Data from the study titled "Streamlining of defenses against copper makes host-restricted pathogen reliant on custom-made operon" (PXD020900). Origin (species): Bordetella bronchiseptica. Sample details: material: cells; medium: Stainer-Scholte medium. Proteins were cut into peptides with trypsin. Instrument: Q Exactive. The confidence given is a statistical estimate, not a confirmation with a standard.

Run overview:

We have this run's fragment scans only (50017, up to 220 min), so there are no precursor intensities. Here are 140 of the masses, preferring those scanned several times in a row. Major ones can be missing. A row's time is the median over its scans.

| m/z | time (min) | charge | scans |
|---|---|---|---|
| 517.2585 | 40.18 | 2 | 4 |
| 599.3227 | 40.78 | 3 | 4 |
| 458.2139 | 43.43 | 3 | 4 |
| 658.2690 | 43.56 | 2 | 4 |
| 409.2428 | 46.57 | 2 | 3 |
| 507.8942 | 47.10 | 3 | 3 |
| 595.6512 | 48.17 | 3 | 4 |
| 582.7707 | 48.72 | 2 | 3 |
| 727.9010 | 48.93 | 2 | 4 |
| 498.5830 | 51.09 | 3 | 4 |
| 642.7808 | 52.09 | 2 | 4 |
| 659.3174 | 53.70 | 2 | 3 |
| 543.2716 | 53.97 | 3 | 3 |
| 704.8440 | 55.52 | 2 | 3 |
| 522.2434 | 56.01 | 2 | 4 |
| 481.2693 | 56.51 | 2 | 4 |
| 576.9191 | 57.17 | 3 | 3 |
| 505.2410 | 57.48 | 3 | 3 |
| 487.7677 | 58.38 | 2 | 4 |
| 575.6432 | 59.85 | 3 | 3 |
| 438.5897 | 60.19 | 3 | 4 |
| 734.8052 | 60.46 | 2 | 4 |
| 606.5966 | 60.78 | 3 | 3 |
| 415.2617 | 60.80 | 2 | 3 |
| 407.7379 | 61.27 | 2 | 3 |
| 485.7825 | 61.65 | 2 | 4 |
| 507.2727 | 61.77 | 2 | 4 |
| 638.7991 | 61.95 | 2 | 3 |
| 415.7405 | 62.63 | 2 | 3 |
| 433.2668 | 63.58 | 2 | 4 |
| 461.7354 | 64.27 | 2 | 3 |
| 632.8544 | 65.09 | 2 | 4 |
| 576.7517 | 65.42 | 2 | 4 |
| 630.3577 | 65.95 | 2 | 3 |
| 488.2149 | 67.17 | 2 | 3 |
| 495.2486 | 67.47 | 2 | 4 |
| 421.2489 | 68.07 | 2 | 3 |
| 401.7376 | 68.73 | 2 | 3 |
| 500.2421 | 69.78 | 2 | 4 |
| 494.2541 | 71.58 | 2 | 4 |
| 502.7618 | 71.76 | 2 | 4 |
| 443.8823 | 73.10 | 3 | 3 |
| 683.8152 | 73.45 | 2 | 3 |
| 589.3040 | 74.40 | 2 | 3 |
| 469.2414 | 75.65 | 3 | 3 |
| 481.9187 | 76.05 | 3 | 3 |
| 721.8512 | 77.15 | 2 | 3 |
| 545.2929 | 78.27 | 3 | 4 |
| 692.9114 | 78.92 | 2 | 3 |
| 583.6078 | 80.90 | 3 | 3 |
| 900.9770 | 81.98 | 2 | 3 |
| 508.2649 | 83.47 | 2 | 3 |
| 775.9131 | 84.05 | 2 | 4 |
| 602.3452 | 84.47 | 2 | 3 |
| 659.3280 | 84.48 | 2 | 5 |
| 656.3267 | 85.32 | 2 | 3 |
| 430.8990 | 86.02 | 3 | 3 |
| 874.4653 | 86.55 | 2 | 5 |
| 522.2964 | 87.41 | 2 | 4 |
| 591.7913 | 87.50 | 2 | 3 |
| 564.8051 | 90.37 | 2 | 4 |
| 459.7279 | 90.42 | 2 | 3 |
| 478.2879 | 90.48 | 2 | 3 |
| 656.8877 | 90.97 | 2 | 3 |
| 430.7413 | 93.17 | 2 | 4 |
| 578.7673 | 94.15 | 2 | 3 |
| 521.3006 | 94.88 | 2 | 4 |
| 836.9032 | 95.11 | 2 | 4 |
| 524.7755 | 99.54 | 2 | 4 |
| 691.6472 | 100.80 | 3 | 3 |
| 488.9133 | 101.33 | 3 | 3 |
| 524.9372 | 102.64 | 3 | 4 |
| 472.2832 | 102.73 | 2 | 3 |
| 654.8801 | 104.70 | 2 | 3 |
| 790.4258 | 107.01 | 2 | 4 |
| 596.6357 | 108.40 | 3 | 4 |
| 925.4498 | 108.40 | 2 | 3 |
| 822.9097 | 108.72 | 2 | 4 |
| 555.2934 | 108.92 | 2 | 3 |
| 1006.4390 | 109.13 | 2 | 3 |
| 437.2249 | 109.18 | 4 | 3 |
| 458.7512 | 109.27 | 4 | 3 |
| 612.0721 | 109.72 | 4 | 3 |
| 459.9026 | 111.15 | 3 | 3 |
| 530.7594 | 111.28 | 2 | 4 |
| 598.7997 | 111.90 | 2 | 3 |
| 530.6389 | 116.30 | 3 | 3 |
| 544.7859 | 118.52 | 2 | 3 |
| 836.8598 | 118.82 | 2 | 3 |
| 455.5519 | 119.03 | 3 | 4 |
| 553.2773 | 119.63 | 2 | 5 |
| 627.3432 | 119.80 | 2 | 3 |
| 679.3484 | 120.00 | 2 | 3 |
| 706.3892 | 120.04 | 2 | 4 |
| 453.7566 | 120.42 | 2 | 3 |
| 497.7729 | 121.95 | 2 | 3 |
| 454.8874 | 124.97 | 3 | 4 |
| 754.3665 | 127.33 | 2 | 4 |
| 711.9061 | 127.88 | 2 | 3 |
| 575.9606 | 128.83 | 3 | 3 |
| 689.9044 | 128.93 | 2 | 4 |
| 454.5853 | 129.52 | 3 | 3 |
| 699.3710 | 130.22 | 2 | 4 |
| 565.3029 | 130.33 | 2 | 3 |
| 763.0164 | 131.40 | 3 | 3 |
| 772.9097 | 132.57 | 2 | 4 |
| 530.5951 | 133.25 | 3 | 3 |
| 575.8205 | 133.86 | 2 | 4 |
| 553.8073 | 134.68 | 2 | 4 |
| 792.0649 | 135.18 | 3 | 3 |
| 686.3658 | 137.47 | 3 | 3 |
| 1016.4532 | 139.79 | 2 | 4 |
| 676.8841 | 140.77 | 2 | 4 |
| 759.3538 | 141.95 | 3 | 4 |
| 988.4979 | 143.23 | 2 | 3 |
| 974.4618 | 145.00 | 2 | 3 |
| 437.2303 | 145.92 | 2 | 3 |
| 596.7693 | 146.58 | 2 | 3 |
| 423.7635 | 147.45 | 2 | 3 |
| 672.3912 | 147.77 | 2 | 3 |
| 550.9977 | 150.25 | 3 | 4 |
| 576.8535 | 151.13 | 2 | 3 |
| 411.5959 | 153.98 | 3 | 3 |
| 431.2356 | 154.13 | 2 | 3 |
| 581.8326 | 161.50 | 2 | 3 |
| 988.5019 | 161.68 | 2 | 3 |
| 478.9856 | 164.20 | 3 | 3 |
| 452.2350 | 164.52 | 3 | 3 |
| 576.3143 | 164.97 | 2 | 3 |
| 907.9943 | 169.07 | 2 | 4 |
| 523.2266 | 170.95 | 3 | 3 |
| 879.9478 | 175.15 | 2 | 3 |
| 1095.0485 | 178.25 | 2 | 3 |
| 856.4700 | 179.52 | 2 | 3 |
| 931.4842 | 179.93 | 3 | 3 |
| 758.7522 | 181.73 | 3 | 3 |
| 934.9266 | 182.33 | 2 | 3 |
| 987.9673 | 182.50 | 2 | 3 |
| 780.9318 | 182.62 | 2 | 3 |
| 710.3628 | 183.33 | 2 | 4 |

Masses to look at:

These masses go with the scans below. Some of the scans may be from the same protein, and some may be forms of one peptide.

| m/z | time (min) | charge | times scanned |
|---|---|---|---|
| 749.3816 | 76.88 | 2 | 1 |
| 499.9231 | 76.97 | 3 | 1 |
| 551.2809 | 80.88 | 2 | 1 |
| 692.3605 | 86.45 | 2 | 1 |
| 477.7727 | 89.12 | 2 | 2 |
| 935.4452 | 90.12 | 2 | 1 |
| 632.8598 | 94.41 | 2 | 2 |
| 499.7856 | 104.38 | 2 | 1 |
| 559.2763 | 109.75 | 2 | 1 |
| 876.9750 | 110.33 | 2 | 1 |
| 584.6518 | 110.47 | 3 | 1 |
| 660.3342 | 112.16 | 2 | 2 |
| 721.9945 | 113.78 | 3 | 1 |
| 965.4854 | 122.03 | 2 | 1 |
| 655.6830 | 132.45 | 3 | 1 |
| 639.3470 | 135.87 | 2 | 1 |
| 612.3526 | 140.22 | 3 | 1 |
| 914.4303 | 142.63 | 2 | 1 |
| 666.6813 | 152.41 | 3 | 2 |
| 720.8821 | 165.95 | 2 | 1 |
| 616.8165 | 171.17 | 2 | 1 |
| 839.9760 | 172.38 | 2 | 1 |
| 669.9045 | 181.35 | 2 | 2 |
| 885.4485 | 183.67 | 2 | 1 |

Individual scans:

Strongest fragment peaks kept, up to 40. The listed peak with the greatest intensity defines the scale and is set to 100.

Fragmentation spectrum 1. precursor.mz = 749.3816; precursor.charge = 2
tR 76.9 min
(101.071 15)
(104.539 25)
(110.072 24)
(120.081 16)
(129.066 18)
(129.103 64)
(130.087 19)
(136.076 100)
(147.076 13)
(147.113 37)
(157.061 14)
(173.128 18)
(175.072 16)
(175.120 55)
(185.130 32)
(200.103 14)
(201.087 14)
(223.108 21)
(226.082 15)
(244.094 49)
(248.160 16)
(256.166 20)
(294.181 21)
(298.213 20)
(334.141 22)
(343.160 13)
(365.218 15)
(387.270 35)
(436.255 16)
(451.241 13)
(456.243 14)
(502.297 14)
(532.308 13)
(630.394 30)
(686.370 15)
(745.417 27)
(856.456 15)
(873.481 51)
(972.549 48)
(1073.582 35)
Annotated peaks: y1 +R (175.120), y3 +VL (387.270), y4 +D (502.297), y5 +K (630.394), y6 +D (745.417), y7 +Q (873.481), y8 +V (972.549), y9 +T (1073.582), b2 +SS (175.072), y7-NH3 (856.456), b2-H2O (157.061), b3-H2O (244.094), a2 (147.076), int(VQD) (343.160), Q immonium (101.071), Y immonium (136.076)
Top candidate: SSSYTVQDKDVLR (confident)

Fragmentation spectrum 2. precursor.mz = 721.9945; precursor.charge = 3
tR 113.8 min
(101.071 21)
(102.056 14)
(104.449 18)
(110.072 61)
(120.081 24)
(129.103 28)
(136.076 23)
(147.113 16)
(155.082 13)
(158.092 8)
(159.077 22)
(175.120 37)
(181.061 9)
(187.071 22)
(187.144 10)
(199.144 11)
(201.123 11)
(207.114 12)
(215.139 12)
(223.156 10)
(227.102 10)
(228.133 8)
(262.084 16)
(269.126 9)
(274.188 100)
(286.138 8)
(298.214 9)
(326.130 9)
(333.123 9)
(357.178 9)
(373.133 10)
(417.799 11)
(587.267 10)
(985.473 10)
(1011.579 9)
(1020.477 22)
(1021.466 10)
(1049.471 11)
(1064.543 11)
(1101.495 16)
Annotated peaks: y1 +R (175.120), y2 +V (274.188), b2 +DA (187.071), b4 +EG (373.133), y1-NH3 (158.092), y5-NH3 (587.267), a2 (159.077), int(VV) (199.144), int(VT) (201.123), int(GMH) (326.130), E immonium (102.056), H immonium (110.072), F immonium (120.081)
Top candidate: DAEGMHVVTSDRFDTNDVR (possible)

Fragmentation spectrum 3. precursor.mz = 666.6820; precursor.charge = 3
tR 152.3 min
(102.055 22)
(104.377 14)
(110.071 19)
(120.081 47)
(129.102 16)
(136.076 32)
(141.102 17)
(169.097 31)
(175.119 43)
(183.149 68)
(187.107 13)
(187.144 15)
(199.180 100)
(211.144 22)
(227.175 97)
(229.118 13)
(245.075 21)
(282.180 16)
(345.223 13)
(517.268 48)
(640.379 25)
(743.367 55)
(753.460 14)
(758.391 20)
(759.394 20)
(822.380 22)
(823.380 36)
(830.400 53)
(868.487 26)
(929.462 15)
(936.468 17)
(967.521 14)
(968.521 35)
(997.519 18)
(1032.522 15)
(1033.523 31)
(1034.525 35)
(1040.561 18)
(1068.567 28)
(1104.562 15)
Annotated peaks: y1 +R (175.119), y5 (517.268), y7 +PE (743.367), y8 +S (830.400), y9 +V (929.462), b6 (640.379), b7 +I (753.460), b8 +D (868.487), b9 +E (997.519), b10 +A (1068.567), E immonium (102.055)
Top candidate: ARELGLIDEAVSPEEAAAR isolated at M+1 (confident)

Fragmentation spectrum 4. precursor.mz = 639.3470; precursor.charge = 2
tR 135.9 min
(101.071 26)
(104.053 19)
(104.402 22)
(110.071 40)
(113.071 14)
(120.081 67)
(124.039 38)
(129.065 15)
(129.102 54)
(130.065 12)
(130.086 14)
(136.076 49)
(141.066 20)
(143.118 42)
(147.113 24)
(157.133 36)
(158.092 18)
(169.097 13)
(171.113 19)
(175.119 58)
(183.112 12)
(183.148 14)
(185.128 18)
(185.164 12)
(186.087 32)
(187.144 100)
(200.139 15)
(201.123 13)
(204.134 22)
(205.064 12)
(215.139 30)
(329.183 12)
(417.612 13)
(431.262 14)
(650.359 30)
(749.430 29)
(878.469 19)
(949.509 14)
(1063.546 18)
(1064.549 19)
Annotated peaks: y1 +R (175.119), y5 (650.359), y6 +V (749.430), y7 +E (878.469), y8 +A (949.509), y9 +N (1063.546), b2 +TL (215.139), b3 +N (329.183), y1-NH3 (158.092), a2 (187.144), Q immonium (101.071), Y immonium (136.076), y9 isotope (1064.549)
Top candidate: TLNAEVYAQLR (confident)

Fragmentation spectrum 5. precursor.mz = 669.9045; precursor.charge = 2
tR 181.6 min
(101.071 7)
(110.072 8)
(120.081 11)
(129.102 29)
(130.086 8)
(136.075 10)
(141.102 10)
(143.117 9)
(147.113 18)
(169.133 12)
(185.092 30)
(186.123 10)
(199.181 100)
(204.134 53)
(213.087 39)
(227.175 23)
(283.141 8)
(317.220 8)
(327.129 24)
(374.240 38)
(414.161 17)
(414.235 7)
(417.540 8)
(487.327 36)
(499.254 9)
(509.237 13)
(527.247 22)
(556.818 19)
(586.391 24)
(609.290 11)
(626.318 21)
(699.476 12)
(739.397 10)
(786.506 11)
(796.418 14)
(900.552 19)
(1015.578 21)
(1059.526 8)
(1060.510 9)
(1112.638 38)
Annotated peaks: y1 +K (147.113), y2 +G (204.134), y3 +I (317.220), y4 +G (374.240), y5 +I (487.327), y6 +V (586.391), y7 +L (699.476), y8 +S (786.506), y9 +N (900.552), y10 +D (1015.578), y11 +P (1112.638), y11++ (556.818), b2 +II (227.175), y1-H2O (129.102), y1-NH3 (130.086), y2-H2O (186.123), a2 (199.181), int(PD-CO) (185.092), int(PD) (213.087), int(PDN) (327.129), int(PDNS) (414.161), int(NSLV) (414.235), int(PDNSL) (527.247), int(PDNSLV) (626.318)
Top candidate: IIPDNSLVIGIGK (confident)

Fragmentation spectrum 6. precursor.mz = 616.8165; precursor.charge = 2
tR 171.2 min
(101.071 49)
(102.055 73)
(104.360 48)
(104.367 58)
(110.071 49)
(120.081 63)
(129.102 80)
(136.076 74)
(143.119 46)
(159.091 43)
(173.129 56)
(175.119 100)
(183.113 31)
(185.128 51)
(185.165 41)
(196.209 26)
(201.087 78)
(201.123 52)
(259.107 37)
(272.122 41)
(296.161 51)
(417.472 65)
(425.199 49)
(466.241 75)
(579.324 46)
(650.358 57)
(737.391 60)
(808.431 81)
Annotated peaks: y1 +R (175.119), y3 +YQ (466.241), y4 +I (579.324), y5 +A (650.358), y6 +S (737.391), y7 +A (808.431), b3 +(-17.03)-QLA (296.161), b4 +E (425.199), int(AEA) (272.122), Q immonium (101.071), E immonium (102.055), Y immonium (136.076)
Top candidate: (-17.03)-QLAEASAIYQR (confident)

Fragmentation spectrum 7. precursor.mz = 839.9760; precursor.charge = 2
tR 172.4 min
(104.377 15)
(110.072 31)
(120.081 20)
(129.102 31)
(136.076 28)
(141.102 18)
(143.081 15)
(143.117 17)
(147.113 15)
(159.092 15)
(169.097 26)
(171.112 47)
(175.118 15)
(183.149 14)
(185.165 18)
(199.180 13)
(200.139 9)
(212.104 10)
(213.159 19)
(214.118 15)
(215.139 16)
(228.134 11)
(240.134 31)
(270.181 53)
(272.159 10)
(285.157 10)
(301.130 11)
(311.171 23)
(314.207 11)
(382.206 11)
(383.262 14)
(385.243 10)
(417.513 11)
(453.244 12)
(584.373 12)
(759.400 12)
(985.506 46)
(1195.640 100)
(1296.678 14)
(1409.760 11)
Annotated peaks: y1 +R (175.118), y8 (759.400), y10 +PE (985.506), y12 +PL (1195.640), y13 +T (1296.678), y14 +L (1409.760), b2 +AV (171.112), b3 +V (270.181), b4 +L (383.262), a2 (143.117), int(AA) (143.081), int(VL-CO) (185.165), int(VL) (213.159), int(AAA) (214.118), int(LT) (215.139), int(VLT) (314.207)
Top candidate: AVVLTPLPENAAASVAR (probable)

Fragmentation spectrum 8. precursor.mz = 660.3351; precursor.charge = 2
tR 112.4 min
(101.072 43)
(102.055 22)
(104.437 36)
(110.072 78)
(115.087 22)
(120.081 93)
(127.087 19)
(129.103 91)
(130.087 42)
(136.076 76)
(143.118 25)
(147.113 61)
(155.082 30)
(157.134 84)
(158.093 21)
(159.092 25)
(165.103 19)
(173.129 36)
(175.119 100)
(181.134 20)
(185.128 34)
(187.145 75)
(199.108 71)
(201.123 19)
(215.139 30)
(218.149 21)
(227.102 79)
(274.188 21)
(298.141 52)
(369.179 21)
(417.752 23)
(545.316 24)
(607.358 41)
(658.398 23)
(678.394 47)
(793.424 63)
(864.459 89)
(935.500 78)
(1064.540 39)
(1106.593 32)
Annotated peaks: y1 +R (175.119), y2 +V (274.188), y5 +GLY (607.358), y6 +A (678.394), y7 +D (793.424), y8 +A (864.459), y9 +A (935.500), y10 +E (1064.540), y1-NH3 (158.093), int(PEA) (298.141), int(PEAA) (369.179), E immonium (102.055), Y immonium (136.076)
Top candidate: TGPEAADAGLYVR (confident)

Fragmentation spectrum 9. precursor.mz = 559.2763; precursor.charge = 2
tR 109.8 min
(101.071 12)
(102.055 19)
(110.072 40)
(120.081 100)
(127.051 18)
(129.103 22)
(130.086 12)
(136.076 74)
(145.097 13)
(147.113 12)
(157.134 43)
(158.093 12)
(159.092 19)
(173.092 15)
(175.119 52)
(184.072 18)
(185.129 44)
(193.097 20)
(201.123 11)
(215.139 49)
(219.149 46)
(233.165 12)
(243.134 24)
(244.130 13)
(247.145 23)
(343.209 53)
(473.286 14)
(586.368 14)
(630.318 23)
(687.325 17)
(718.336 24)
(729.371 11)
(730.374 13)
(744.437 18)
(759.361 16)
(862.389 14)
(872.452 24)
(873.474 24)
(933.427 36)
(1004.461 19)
Annotated peaks: y1 +R (175.119), y5 (718.336), y7 +GS (862.389), y8 +A (933.427), y9 +A (1004.461), b2 +IA (185.129), y1-NH3 (158.093), a2 (157.134), E immonium (102.055), W immonium (159.092)
Top candidate: IAAGSPEMWR (confident)
Probable second peptide in the scan: IEESAIANLR, 2+, precursor 558.31. Ions: b2 (243.134), y4 (473.286), y5 (586.368), y7 (744.437), y8 (873.474)

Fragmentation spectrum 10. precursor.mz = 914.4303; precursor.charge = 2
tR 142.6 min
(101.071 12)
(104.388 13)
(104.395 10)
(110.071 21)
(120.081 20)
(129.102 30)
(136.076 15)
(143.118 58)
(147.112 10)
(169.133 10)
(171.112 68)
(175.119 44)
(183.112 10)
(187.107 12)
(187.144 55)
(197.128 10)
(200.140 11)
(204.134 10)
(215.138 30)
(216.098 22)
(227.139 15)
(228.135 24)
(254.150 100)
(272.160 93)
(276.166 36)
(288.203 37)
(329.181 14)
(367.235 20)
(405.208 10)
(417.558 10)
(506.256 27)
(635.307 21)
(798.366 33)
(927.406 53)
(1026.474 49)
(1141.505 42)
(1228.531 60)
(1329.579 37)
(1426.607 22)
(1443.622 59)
Annotated peaks: -
Top candidate: not identified

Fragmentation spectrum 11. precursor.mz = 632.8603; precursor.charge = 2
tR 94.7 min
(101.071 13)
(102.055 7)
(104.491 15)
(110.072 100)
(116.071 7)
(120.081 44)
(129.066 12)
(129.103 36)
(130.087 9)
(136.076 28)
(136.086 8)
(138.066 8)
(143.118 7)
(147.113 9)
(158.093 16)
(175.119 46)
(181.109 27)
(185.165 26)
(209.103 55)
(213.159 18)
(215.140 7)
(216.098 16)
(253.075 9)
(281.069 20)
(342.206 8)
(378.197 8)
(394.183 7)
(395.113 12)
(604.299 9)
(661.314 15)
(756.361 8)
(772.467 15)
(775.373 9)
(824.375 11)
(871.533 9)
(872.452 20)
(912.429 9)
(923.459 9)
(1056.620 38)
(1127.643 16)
Annotated peaks: y1 +R (175.119), y8 (772.467), y9 +V (871.533), y11 +GQ (1056.620), y12 +A (1127.643), b2 +HA (209.103), b4 +GQ (394.183), y1-NH3 (158.093), a2 (181.109), int(AG) (129.066), int(TI) (215.140), Q immonium (101.071), H immonium (110.072)
Top candidate: HAGQVGTILGVGR (probable)

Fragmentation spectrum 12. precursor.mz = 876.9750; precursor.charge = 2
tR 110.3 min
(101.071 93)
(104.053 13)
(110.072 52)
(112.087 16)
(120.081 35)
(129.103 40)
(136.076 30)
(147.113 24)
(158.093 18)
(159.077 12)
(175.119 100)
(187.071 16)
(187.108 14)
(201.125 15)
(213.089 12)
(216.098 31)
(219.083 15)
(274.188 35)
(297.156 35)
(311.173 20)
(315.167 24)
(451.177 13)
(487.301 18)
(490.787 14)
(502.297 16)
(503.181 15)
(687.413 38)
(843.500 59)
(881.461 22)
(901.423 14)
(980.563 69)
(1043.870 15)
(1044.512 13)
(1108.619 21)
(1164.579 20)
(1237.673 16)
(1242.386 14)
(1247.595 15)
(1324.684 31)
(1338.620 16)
Annotated peaks: y1 +R (175.119), y2 +V (274.188), y4 +NV (487.301), y6 +SL (687.413), y8 +GV (843.500), y9 +H (980.563), y9++ (490.787), y10 +Q (1108.619), y11 +E (1237.673), y12 +S (1324.684), b2 +VS (187.108), b3 +Q (315.167), y1-NH3 (158.093), b3-H2O (297.156), int(LS) (201.125), int(SQ) (216.098), Q immonium (101.071), H immonium (110.072), R-NH3 immonium (112.087)
Top candidate: VSQLSEQHGVSLNVVR isolated at M+1 (confident)

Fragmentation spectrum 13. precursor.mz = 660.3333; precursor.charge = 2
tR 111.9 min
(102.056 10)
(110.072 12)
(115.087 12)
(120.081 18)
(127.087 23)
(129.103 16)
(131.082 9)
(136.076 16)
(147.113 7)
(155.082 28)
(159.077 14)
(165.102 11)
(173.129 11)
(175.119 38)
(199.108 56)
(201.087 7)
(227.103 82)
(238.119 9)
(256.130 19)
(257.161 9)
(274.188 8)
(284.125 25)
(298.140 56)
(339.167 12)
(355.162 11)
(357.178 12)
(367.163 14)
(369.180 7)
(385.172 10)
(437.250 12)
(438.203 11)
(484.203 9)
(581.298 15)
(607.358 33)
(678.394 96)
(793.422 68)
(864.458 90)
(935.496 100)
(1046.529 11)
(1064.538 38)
Same precursor as scan 8. Recurring here: scan 8's y1, y2, y5, y6, y7, y8, y9 and y10.
Annotated peaks: y1 +R (175.119), y2 +V (274.188), y3 +Y (437.250), y5 +GL (607.358), y6 +A (678.394), y7 +D (793.422), y8 +A (864.458), y9 +A (935.496), y10 +E (1064.538), y11++ +P (581.298), b2 +TG (159.077), b3 +P (256.130), b4 +E (385.172), y2-NH3 (257.161), y10-H2O (1046.529), b3-H2O (238.119), b4-H2O (367.163), b5-H2O (438.203), a2 (131.082), a4 (357.178), int(GP-CO) (127.087), int(GP) (155.082), int(PE-CO) (199.108), int(EA) (201.087), int(PE) (227.103), int(GPE) (284.125), int(PEA) (298.140), int(GPEA) (355.162), int(PEAA) (369.180), int(PEAAD) (484.203), E immonium (102.056), Y immonium (136.076)
Top candidate: TGPEAADAGLYVR (confident)

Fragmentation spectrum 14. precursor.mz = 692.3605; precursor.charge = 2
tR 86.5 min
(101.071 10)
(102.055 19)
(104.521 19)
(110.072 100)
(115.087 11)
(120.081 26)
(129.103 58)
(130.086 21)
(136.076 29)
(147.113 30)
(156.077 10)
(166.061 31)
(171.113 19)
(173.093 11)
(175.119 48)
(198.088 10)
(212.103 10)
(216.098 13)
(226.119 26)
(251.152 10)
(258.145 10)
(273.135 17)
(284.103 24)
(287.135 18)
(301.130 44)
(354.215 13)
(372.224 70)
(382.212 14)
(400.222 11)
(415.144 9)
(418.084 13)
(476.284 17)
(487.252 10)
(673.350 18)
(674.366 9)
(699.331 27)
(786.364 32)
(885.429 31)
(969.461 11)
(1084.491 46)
Annotated peaks: y1 +K (147.113), y3 +PQ (372.224), y4 +D (487.252), y6 +PD (699.331), y7 +S (786.364), y8 +V (885.429), b2 +LG (171.113), b5 +GTA (400.222), y1-H2O (129.103), y1-NH3 (130.086), y2-NH3 (258.145), y3-H2O (354.215), b5-H2O (382.212), int(GGT-H2O) (198.088), int(GGT) (216.098), int(GGTA) (287.135), int(SPDD) (415.144), Q immonium (101.071)
Top candidate: LGGTAVVSPDDPQK (confident)

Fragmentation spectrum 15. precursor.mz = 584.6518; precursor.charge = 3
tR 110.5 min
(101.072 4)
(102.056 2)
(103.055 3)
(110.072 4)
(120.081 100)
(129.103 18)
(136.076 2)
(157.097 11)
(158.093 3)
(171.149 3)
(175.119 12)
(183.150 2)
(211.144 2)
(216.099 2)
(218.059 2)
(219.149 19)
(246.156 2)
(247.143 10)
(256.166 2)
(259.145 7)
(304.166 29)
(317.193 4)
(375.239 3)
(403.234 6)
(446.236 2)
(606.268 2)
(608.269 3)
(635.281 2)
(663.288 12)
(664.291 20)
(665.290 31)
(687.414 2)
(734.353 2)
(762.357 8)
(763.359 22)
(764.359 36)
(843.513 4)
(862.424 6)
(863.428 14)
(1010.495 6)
Annotated peaks: y1 +R (175.119), y6 (687.414), y8 +GV (843.513), y1-NH3 (158.093), Q immonium (101.072), E immonium (102.056), H immonium (110.072)
Top candidate: VSQLSEQHGVSLNVVR (possible)

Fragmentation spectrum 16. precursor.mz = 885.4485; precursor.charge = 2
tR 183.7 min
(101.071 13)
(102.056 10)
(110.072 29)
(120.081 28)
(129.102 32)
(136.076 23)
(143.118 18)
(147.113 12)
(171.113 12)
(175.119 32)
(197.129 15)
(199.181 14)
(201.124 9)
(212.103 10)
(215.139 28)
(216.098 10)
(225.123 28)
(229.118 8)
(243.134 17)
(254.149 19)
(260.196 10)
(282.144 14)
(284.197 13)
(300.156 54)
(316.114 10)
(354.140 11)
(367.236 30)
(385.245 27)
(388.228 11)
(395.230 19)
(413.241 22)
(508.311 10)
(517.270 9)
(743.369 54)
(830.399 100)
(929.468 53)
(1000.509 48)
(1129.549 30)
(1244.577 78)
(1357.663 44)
Annotated peaks: y1 +R (175.119), y4 +AAA (388.228), y5 +E (517.270), y7 +PE (743.369), y8 +S (830.399), y9 +V (929.468), y10 +A (1000.509), y11 +E (1129.549), y12 +D (1244.577), y13 +I (1357.663), b2 +EL (243.134), b3 +G (300.156), b4 +L (413.241), b2-H2O (225.123), b3-H2O (282.144), b4-H2O (395.230), b5-H2O (508.311), a1 (102.056), a2 (215.139), a4 (385.245), int(LG-CO) (143.118), int(LG) (171.113), int(ID-CO) (201.124), int(ID) (229.118), int(LGL) (284.197), int(DEA) (316.114)
Top candidate: ELGLIDEAVSPEEAAAR (confident)

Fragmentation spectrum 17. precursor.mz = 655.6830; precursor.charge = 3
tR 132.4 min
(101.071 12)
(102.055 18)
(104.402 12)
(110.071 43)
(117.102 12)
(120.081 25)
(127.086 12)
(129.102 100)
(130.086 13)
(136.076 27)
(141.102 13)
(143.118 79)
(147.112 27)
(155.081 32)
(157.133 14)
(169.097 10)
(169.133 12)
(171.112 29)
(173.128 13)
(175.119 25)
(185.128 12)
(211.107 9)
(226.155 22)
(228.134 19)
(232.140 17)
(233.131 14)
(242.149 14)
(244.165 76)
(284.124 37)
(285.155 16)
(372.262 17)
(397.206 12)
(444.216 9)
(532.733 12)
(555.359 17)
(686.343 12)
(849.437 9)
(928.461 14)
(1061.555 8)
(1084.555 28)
Annotated peaks: y1 +K (147.112), y2 +P (244.165), y3 +K (372.262), y15++ (849.437), b2 +AV (171.112), y1-H2O (129.102), y1-NH3 (130.086), y2-H2O (226.155), a2 (143.118), int(PGE) (284.124), int(PGEL) (397.206), Q immonium (101.071), E immonium (102.055), H immonium (110.071), F immonium (120.081)
Top candidate: AVPGELAQESHDFLVKPK (probable)
Probable second peptide in the scan: VQGVELIEPDGR, 2+, precursor 656.35. Ions: y1 (175.119), b2 (228.134), y2 (232.140), b3 (285.155), y4 (444.216), y6 (686.343), y10 (1084.555)

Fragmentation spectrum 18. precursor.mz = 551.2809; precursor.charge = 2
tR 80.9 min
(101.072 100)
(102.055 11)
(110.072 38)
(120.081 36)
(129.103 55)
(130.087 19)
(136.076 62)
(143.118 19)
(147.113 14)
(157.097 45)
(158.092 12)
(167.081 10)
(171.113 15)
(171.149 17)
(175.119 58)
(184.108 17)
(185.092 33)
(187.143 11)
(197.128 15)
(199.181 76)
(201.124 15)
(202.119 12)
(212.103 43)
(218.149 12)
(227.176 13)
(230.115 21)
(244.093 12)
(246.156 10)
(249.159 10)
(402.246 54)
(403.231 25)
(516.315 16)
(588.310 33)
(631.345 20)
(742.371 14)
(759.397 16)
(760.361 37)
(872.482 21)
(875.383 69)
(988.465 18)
Annotated peaks: y1 +R (175.119), y4 +GAV (402.246), y6 +AD (588.310), y8 +GD (760.361), y9 +D (875.383), y10 +L (988.465), b2 +IL (227.176), y1-NH3 (158.092), a2 (199.181), int(GDA) (244.093)
Top candidate: ILDGDADGAVR (confident)

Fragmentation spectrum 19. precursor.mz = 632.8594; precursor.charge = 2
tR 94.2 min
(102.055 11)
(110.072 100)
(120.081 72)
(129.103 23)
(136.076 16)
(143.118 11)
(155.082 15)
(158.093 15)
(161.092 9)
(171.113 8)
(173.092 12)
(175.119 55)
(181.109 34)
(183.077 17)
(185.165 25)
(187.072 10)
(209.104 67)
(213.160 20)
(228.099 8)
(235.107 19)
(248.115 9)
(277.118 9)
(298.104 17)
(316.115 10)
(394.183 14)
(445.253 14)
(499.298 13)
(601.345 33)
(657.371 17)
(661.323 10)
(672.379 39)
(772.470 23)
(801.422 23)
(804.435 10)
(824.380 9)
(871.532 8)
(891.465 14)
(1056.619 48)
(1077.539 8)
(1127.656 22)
The same precursor as scan 11. The peaks in common include that scan's b2, b4, y1, y8, y9, y11 and y12.
Annotated peaks: y1 +R (175.119), y8 (772.470), y9 +V (871.532), y11 +GQ (1056.619), y12 +A (1127.656), b2 +HA (209.104), b4 +GQ (394.183), y1-NH3 (158.093), b3-H2O (248.115), a2 (181.109), int(LG-CO) (143.118), int(LG) (171.113), H immonium (110.072)
Top candidate: HAGQVGTILGVGR (probable)
Probable second peptide in the scan: TSGESFGTPLNR, 2+, precursor 633.31. Ions: y4 (499.298), y6 (657.371), y7 (804.435), y8 (891.465), y10 (1077.539)

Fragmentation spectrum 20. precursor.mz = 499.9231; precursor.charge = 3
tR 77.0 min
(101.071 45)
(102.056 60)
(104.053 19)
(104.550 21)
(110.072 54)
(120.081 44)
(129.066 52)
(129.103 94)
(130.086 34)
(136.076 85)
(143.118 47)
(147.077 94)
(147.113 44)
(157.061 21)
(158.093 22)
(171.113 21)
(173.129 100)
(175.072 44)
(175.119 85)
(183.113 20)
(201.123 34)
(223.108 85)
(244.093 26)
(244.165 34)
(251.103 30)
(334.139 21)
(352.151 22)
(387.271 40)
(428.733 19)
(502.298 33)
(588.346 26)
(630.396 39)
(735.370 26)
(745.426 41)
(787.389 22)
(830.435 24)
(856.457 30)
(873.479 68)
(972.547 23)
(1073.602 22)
The same neutral mass as scan 1, in a different charge state and at about the same time. Recurring here: that scan's y1, y3, y4, y5, y6, y7, y8 and y9.
Annotated peaks: y1 +R (175.119), y3 +VL (387.271), y4 +D (502.298), y5 +K (630.396), y6 +D (745.426), y7 +Q (873.479), y8 +V (972.547), y9 +T (1073.602), b2 +SS (175.072), y1-NH3 (158.093), y7-NH3 (856.457), y7-NH3++ (428.733), b2-H2O (157.061), b3-H2O (244.093), a2 (147.077), int(TV-CO) (173.129), int(TV-H2O) (183.113), int(TV) (201.123), int(SY-CO) (223.108), int(SY) (251.103), int(SYT-H2O) (334.139), int(SYT) (352.151), Q immonium (101.071), Y immonium (136.076)
Top candidate: SSSYTVQDKDVLR (confident)

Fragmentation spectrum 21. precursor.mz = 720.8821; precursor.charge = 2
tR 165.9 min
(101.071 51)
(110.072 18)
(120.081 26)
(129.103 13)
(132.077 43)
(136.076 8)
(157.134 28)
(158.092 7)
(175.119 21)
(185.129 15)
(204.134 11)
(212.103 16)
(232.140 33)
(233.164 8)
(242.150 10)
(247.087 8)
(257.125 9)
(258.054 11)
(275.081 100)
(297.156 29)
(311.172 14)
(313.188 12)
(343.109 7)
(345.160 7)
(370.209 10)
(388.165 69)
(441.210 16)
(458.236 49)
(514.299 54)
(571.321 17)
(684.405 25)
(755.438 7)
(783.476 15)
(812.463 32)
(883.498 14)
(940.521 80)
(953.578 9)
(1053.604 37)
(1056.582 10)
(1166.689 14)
Annotated peaks: y1 +R (175.119), y2 +G (232.140), y4 +PE (458.236), y5 +I (571.321), y6 +I (684.405), y7 +A (755.438), y8 +G (812.463), y9 +A (883.498), y10 +G (940.521), y11 +I (1053.604), y12 +L (1166.689), b2 +NC(+57.02) (275.081), b3 +L (388.165), y1-NH3 (158.092), y4-NH3 (441.210), b2-NH3 (258.054), a2 (247.087), int(AI-CO) (157.134), int(AI) (185.129), int(IGA) (242.150), int(GAGA) (257.125), int(AGAI) (313.188)
Top candidate: NC(+57.02)LIGAGAIIPEGR (confident)

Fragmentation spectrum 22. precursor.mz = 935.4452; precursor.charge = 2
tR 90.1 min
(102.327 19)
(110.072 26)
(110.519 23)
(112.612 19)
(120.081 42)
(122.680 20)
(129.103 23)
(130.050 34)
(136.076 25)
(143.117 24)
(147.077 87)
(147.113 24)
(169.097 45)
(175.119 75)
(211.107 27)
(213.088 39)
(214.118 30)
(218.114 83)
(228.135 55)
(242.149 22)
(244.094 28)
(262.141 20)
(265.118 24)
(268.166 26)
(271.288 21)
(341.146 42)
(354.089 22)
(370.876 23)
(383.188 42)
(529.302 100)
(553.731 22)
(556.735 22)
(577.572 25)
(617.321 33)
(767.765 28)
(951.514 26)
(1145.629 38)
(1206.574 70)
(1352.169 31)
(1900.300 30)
Annotated peaks: -
Top candidate: not identified

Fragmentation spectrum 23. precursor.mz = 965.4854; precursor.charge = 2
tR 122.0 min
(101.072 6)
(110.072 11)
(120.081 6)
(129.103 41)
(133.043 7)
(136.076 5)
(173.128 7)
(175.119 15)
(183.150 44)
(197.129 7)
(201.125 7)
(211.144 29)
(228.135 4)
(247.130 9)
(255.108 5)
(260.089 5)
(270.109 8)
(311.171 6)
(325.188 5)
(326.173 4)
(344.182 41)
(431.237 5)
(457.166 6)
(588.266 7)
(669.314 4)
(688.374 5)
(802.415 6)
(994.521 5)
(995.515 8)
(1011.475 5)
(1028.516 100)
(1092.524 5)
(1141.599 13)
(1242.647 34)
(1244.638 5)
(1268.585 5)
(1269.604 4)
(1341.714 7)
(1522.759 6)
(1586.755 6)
Annotated peaks: y1 +R (175.119), y4 +AAN (431.237), y7 +GTV (688.374), y8 +N (802.415), y10 +PE (1028.516), y11 +I (1141.599), y12 +T (1242.647), y13 +V (1341.714), b2 +LS (201.125), b6 (588.266), a2 (173.128), int(IP-CO) (183.150), int(IP) (211.144), int(QV) (228.135), int(SDG) (260.089), Q immonium (101.072)
Top candidate: LSDGSQVTIPENGTVAANR isolated at M+1 (confident)

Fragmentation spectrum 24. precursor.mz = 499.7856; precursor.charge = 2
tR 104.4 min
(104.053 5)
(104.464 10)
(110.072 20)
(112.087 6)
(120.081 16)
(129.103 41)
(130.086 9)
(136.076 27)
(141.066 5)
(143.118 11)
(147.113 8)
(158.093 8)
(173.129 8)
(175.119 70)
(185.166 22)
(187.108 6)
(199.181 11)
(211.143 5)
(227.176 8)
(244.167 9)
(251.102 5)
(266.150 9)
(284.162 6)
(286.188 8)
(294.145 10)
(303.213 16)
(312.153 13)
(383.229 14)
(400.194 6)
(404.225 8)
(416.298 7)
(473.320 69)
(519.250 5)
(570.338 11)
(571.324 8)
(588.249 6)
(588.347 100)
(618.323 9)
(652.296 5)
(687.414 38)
Annotated peaks: y1 +R (175.119), y2 +K (303.213), y3 +L (416.298), y6 +DGV (687.414), b3 +(-17.03)-QSL (312.153), y1-NH3 (158.093), y2-NH3 (286.188), b3-H2O (294.145), a3 (284.162), R-NH3 immonium (112.087)
Top candidate: (-17.03)-QSLDGVLKR (confident)

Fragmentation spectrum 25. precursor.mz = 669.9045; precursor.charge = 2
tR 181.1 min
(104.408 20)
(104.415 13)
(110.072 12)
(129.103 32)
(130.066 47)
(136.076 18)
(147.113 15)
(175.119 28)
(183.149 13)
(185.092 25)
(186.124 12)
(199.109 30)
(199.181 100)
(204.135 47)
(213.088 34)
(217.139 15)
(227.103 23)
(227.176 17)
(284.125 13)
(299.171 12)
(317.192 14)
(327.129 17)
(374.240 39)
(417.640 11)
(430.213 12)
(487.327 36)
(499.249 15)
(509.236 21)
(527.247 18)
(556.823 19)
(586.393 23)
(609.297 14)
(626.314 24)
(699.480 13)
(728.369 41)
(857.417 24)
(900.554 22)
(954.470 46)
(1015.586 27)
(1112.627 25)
Same precursor as scan 5. Recurring here: scan 5's y4, y5, y6, y7, y9, y10, y11 and y11++.
Annotated peaks: y1 +K (147.113), y2 +G (204.135), y4 +GI (374.240), y5 +I (487.327), y6 +V (586.393), y7 +L (699.480), y9 +NS (900.554), y10 +D (1015.586), y11 +P (1112.627), y11++ (556.823), b2 +II (227.176), y1-H2O (129.103), y2-H2O (186.124), a2 (199.181), int(PDN) (327.129), int(PDNSL) (527.247), int(PDNSLV) (626.314)
Top candidate: IIPDNSLVIGIGK (confident)
Probable second peptide in the scan: MLNAIDDAPLPEGPAADAAR, 3+, precursor 670.00. Ions: y1 (175.119), y3 (317.192), b4 (430.213), y8 (728.369), y9 (857.417), y10 (954.470)

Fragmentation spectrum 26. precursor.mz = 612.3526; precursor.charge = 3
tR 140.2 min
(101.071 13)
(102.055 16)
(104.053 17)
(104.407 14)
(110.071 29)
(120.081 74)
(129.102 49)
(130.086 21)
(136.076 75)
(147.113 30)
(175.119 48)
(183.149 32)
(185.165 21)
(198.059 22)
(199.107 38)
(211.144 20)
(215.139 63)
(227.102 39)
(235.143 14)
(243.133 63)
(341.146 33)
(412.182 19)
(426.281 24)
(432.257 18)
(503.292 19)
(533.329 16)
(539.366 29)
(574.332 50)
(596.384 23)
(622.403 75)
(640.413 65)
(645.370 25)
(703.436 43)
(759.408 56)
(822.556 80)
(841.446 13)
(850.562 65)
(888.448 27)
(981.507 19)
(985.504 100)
Compared with scan 7, this peptide measures about 156.10 Da heavier. Recurring here: scan 7's y1, y8 and y10. Moved by the same mass: scan 7's b3 to 426.281 (b4 here), b4 to 539.366 (b5 here).
Annotated peaks: y1 +R (175.119), y4 +SVA (432.257), y5 +A (503.292), y6 +A (574.332), y7 +A (645.370), y8 +N (759.408), y9 +E (888.448), y10 +P (985.504), b4 (426.281), b5 +L (539.366), b6 +T (640.413), b6-H2O (622.403), int(PL-CO) (183.149), int(TP) (199.107), int(PL) (211.144), int(LT) (215.139), int(PE) (227.102), int(PEN) (341.146), int(PENA) (412.182), E immonium (102.055)
Top candidate: RAVVLTPLPENAAASVAR (confident)

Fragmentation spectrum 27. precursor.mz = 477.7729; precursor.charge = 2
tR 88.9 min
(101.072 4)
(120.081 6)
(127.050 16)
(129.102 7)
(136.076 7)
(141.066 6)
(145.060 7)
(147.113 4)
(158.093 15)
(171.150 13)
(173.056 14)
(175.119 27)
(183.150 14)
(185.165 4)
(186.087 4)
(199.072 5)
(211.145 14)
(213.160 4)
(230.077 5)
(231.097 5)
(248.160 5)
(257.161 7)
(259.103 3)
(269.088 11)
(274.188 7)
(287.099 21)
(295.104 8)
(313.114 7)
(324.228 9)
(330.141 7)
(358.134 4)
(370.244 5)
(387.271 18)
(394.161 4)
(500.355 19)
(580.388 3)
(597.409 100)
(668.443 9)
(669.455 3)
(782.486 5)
Annotated peaks: y1 +R (175.119), y2 +V (274.188), y3 +L (387.271), y4 +I (500.355), y5 +P (597.409), y6 +A (668.443), y7 +N (782.486), b2 +GD (173.056), b3 +N (287.099), b4 +A (358.134), y1-NH3 (158.093), y2-NH3 (257.161), y3-NH3 (370.244), y5-NH3 (580.388), b3-H2O (269.088), a2 (145.060), a3 (259.103), a4 (330.141), int(PI-CO) (183.150), int(LV-CO) (185.165), int(NA) (186.087), int(PI) (211.145), int(LV) (213.160), int(DN) (230.077), int(PIL) (324.228)
Top candidate: GDNAPILVR (confident)

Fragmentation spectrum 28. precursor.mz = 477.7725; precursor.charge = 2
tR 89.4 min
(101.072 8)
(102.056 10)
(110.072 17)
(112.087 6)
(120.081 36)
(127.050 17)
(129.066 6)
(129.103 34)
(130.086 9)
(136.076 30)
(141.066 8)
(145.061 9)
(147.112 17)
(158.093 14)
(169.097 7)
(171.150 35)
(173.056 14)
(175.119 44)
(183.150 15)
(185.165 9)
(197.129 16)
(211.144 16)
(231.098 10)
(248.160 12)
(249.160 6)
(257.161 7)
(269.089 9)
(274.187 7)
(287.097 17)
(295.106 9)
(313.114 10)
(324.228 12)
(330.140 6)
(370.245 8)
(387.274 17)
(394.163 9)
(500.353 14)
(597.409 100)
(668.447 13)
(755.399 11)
The same precursor as scan 27. Shared peaks include that scan's b2, b3, y1, y2, y3, y4, y5 and y6.
Annotated peaks: y1 +R (175.119), y2 +V (274.187), y3 +L (387.274), y4 +I (500.353), y5 +P (597.409), y6 +A (668.447), b2 +GD (173.056), b3 +N (287.097), y1-NH3 (158.093), y2-NH3 (257.161), y3-NH3 (370.245), b3-H2O (269.089), a2 (145.061), int(AP) (169.097), int(PI-CO) (183.150), int(PI) (211.144), int(PIL) (324.228), R-NH3 immonium (112.087)
Top candidate: GDNAPILVR (confident)

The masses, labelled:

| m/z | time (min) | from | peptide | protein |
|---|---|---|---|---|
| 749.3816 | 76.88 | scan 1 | SSSYTVQDKDVLR | Class II aldolase/adducin N-terminal domain protein (A0ABR4RC29) |
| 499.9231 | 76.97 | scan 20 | SSSYTVQDKDVLR | Class II aldolase/adducin N-terminal domain protein (A0ABR4RC29) |
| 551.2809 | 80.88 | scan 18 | ILDGDADGAVR | FCD domain protein (A0ABR4RDG8) |
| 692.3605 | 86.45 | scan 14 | LGGTAVVSPDDPQK | FCD domain protein (A0ABR4RDG8) |
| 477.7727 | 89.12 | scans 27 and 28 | GDNAPILVR | Transferase hexapeptide repeat protein (A0ABR4RJ33) |
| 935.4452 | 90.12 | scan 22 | unknown | - |
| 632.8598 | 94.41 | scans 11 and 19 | HAGQVGTILGVGR | Prephenate dehydrogenase (A0ABR4RBA5) |
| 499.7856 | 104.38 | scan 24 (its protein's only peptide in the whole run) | (-17.03)-QSLDGVLKR | Transcriptional activatory protein BadR (A0ABR4RKM5) (rests on one peptide) |
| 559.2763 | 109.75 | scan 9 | IAAGSPEMWR | Prephenate dehydrogenase (A0ABR4RBA5) |
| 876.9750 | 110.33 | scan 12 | VSQLSEQHGVSLNVVR isolated at M+1 | FCD domain protein (A0ABR4RDG8) |
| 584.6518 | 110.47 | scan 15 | VSQLSEQHGVSLNVVR (uncertain) | FCD domain protein (A0ABR4RDG8), if the peptide is right |
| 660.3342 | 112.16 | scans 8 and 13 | TGPEAADAGLYVR | Prephenate dehydrogenase (A0ABR4RBA5) |
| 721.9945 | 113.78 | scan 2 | DAEGMHVVTSDRFDTNDVR (uncertain) | Sigma factor regulatory protein, FecR/PupR family (A0ABR4RGH5), if the peptide is right |
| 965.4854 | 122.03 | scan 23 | LSDGSQVTIPENGTVAANR isolated at M+1 | Sigma factor regulatory protein, FecR/PupR family (A0ABR4RGH5) |
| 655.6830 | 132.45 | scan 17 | AVPGELAQESHDFLVKPK | Class II aldolase/adducin N-terminal domain protein (A0ABR4RC29) |
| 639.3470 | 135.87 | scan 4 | TLNAEVYAQLR | FCD domain protein (A0ABR4RDG8) |
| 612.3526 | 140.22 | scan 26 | RAVVLTPLPENAAASVAR | Prephenate dehydrogenase (A0ABR4RBA5) |
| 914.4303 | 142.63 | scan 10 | unknown | - |
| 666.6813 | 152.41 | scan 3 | ARELGLIDEAVSPEEAAAR isolated at M+1 | Prephenate dehydrogenase (A0ABR4RBA5) |
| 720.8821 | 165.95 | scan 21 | NC(+57.02)LIGAGAIIPEGR | Transferase hexapeptide repeat protein (A0ABR4RJ33) |
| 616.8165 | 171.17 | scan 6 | (-17.03)-QLAEASAIYQR | FCD domain protein (A0ABR4RDG8) |
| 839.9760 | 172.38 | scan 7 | AVVLTPLPENAAASVAR | Prephenate dehydrogenase (A0ABR4RBA5) |
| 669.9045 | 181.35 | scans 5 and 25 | IIPDNSLVIGIGK | Transferase hexapeptide repeat protein (A0ABR4RJ33) |
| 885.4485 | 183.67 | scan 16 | ELGLIDEAVSPEEAAAR | Prephenate dehydrogenase (A0ABR4RBA5) |

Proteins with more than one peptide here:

- Scans 1, 17 and 20: 2 peptides of Class II aldolase/adducin N-terminal domain protein (L490_2900, A0ABR4RC29). These scans cover residues 6-18 and 227-244 of its 266 residues.
- Scans 3, 7, 8, 9, 11, 13, 16, 19 and 26: 7 peptides of Prephenate dehydrogenase (L490_3324, A0ABR4RBA5). These scans cover residues 35-47, 55-73, 140-170 and 235-244 of its 299 residues.
- Scans 4, 6, 12, 14 and 18: 5 peptides of FCD domain protein (L490_2542, A0ABR4RDG8). These scans cover residues 25-35, 51-66, 133-146, 177-187 and 210-220 of its 246 residues. Scan 15 may belong here too.
- Scans 5, 21, 25, 27 and 28: 3 peptides of Transferase hexapeptide repeat protein (L490_3469, A0ABR4RJ33). These scans cover residues 45-53 and 112-138 of its 173 residues.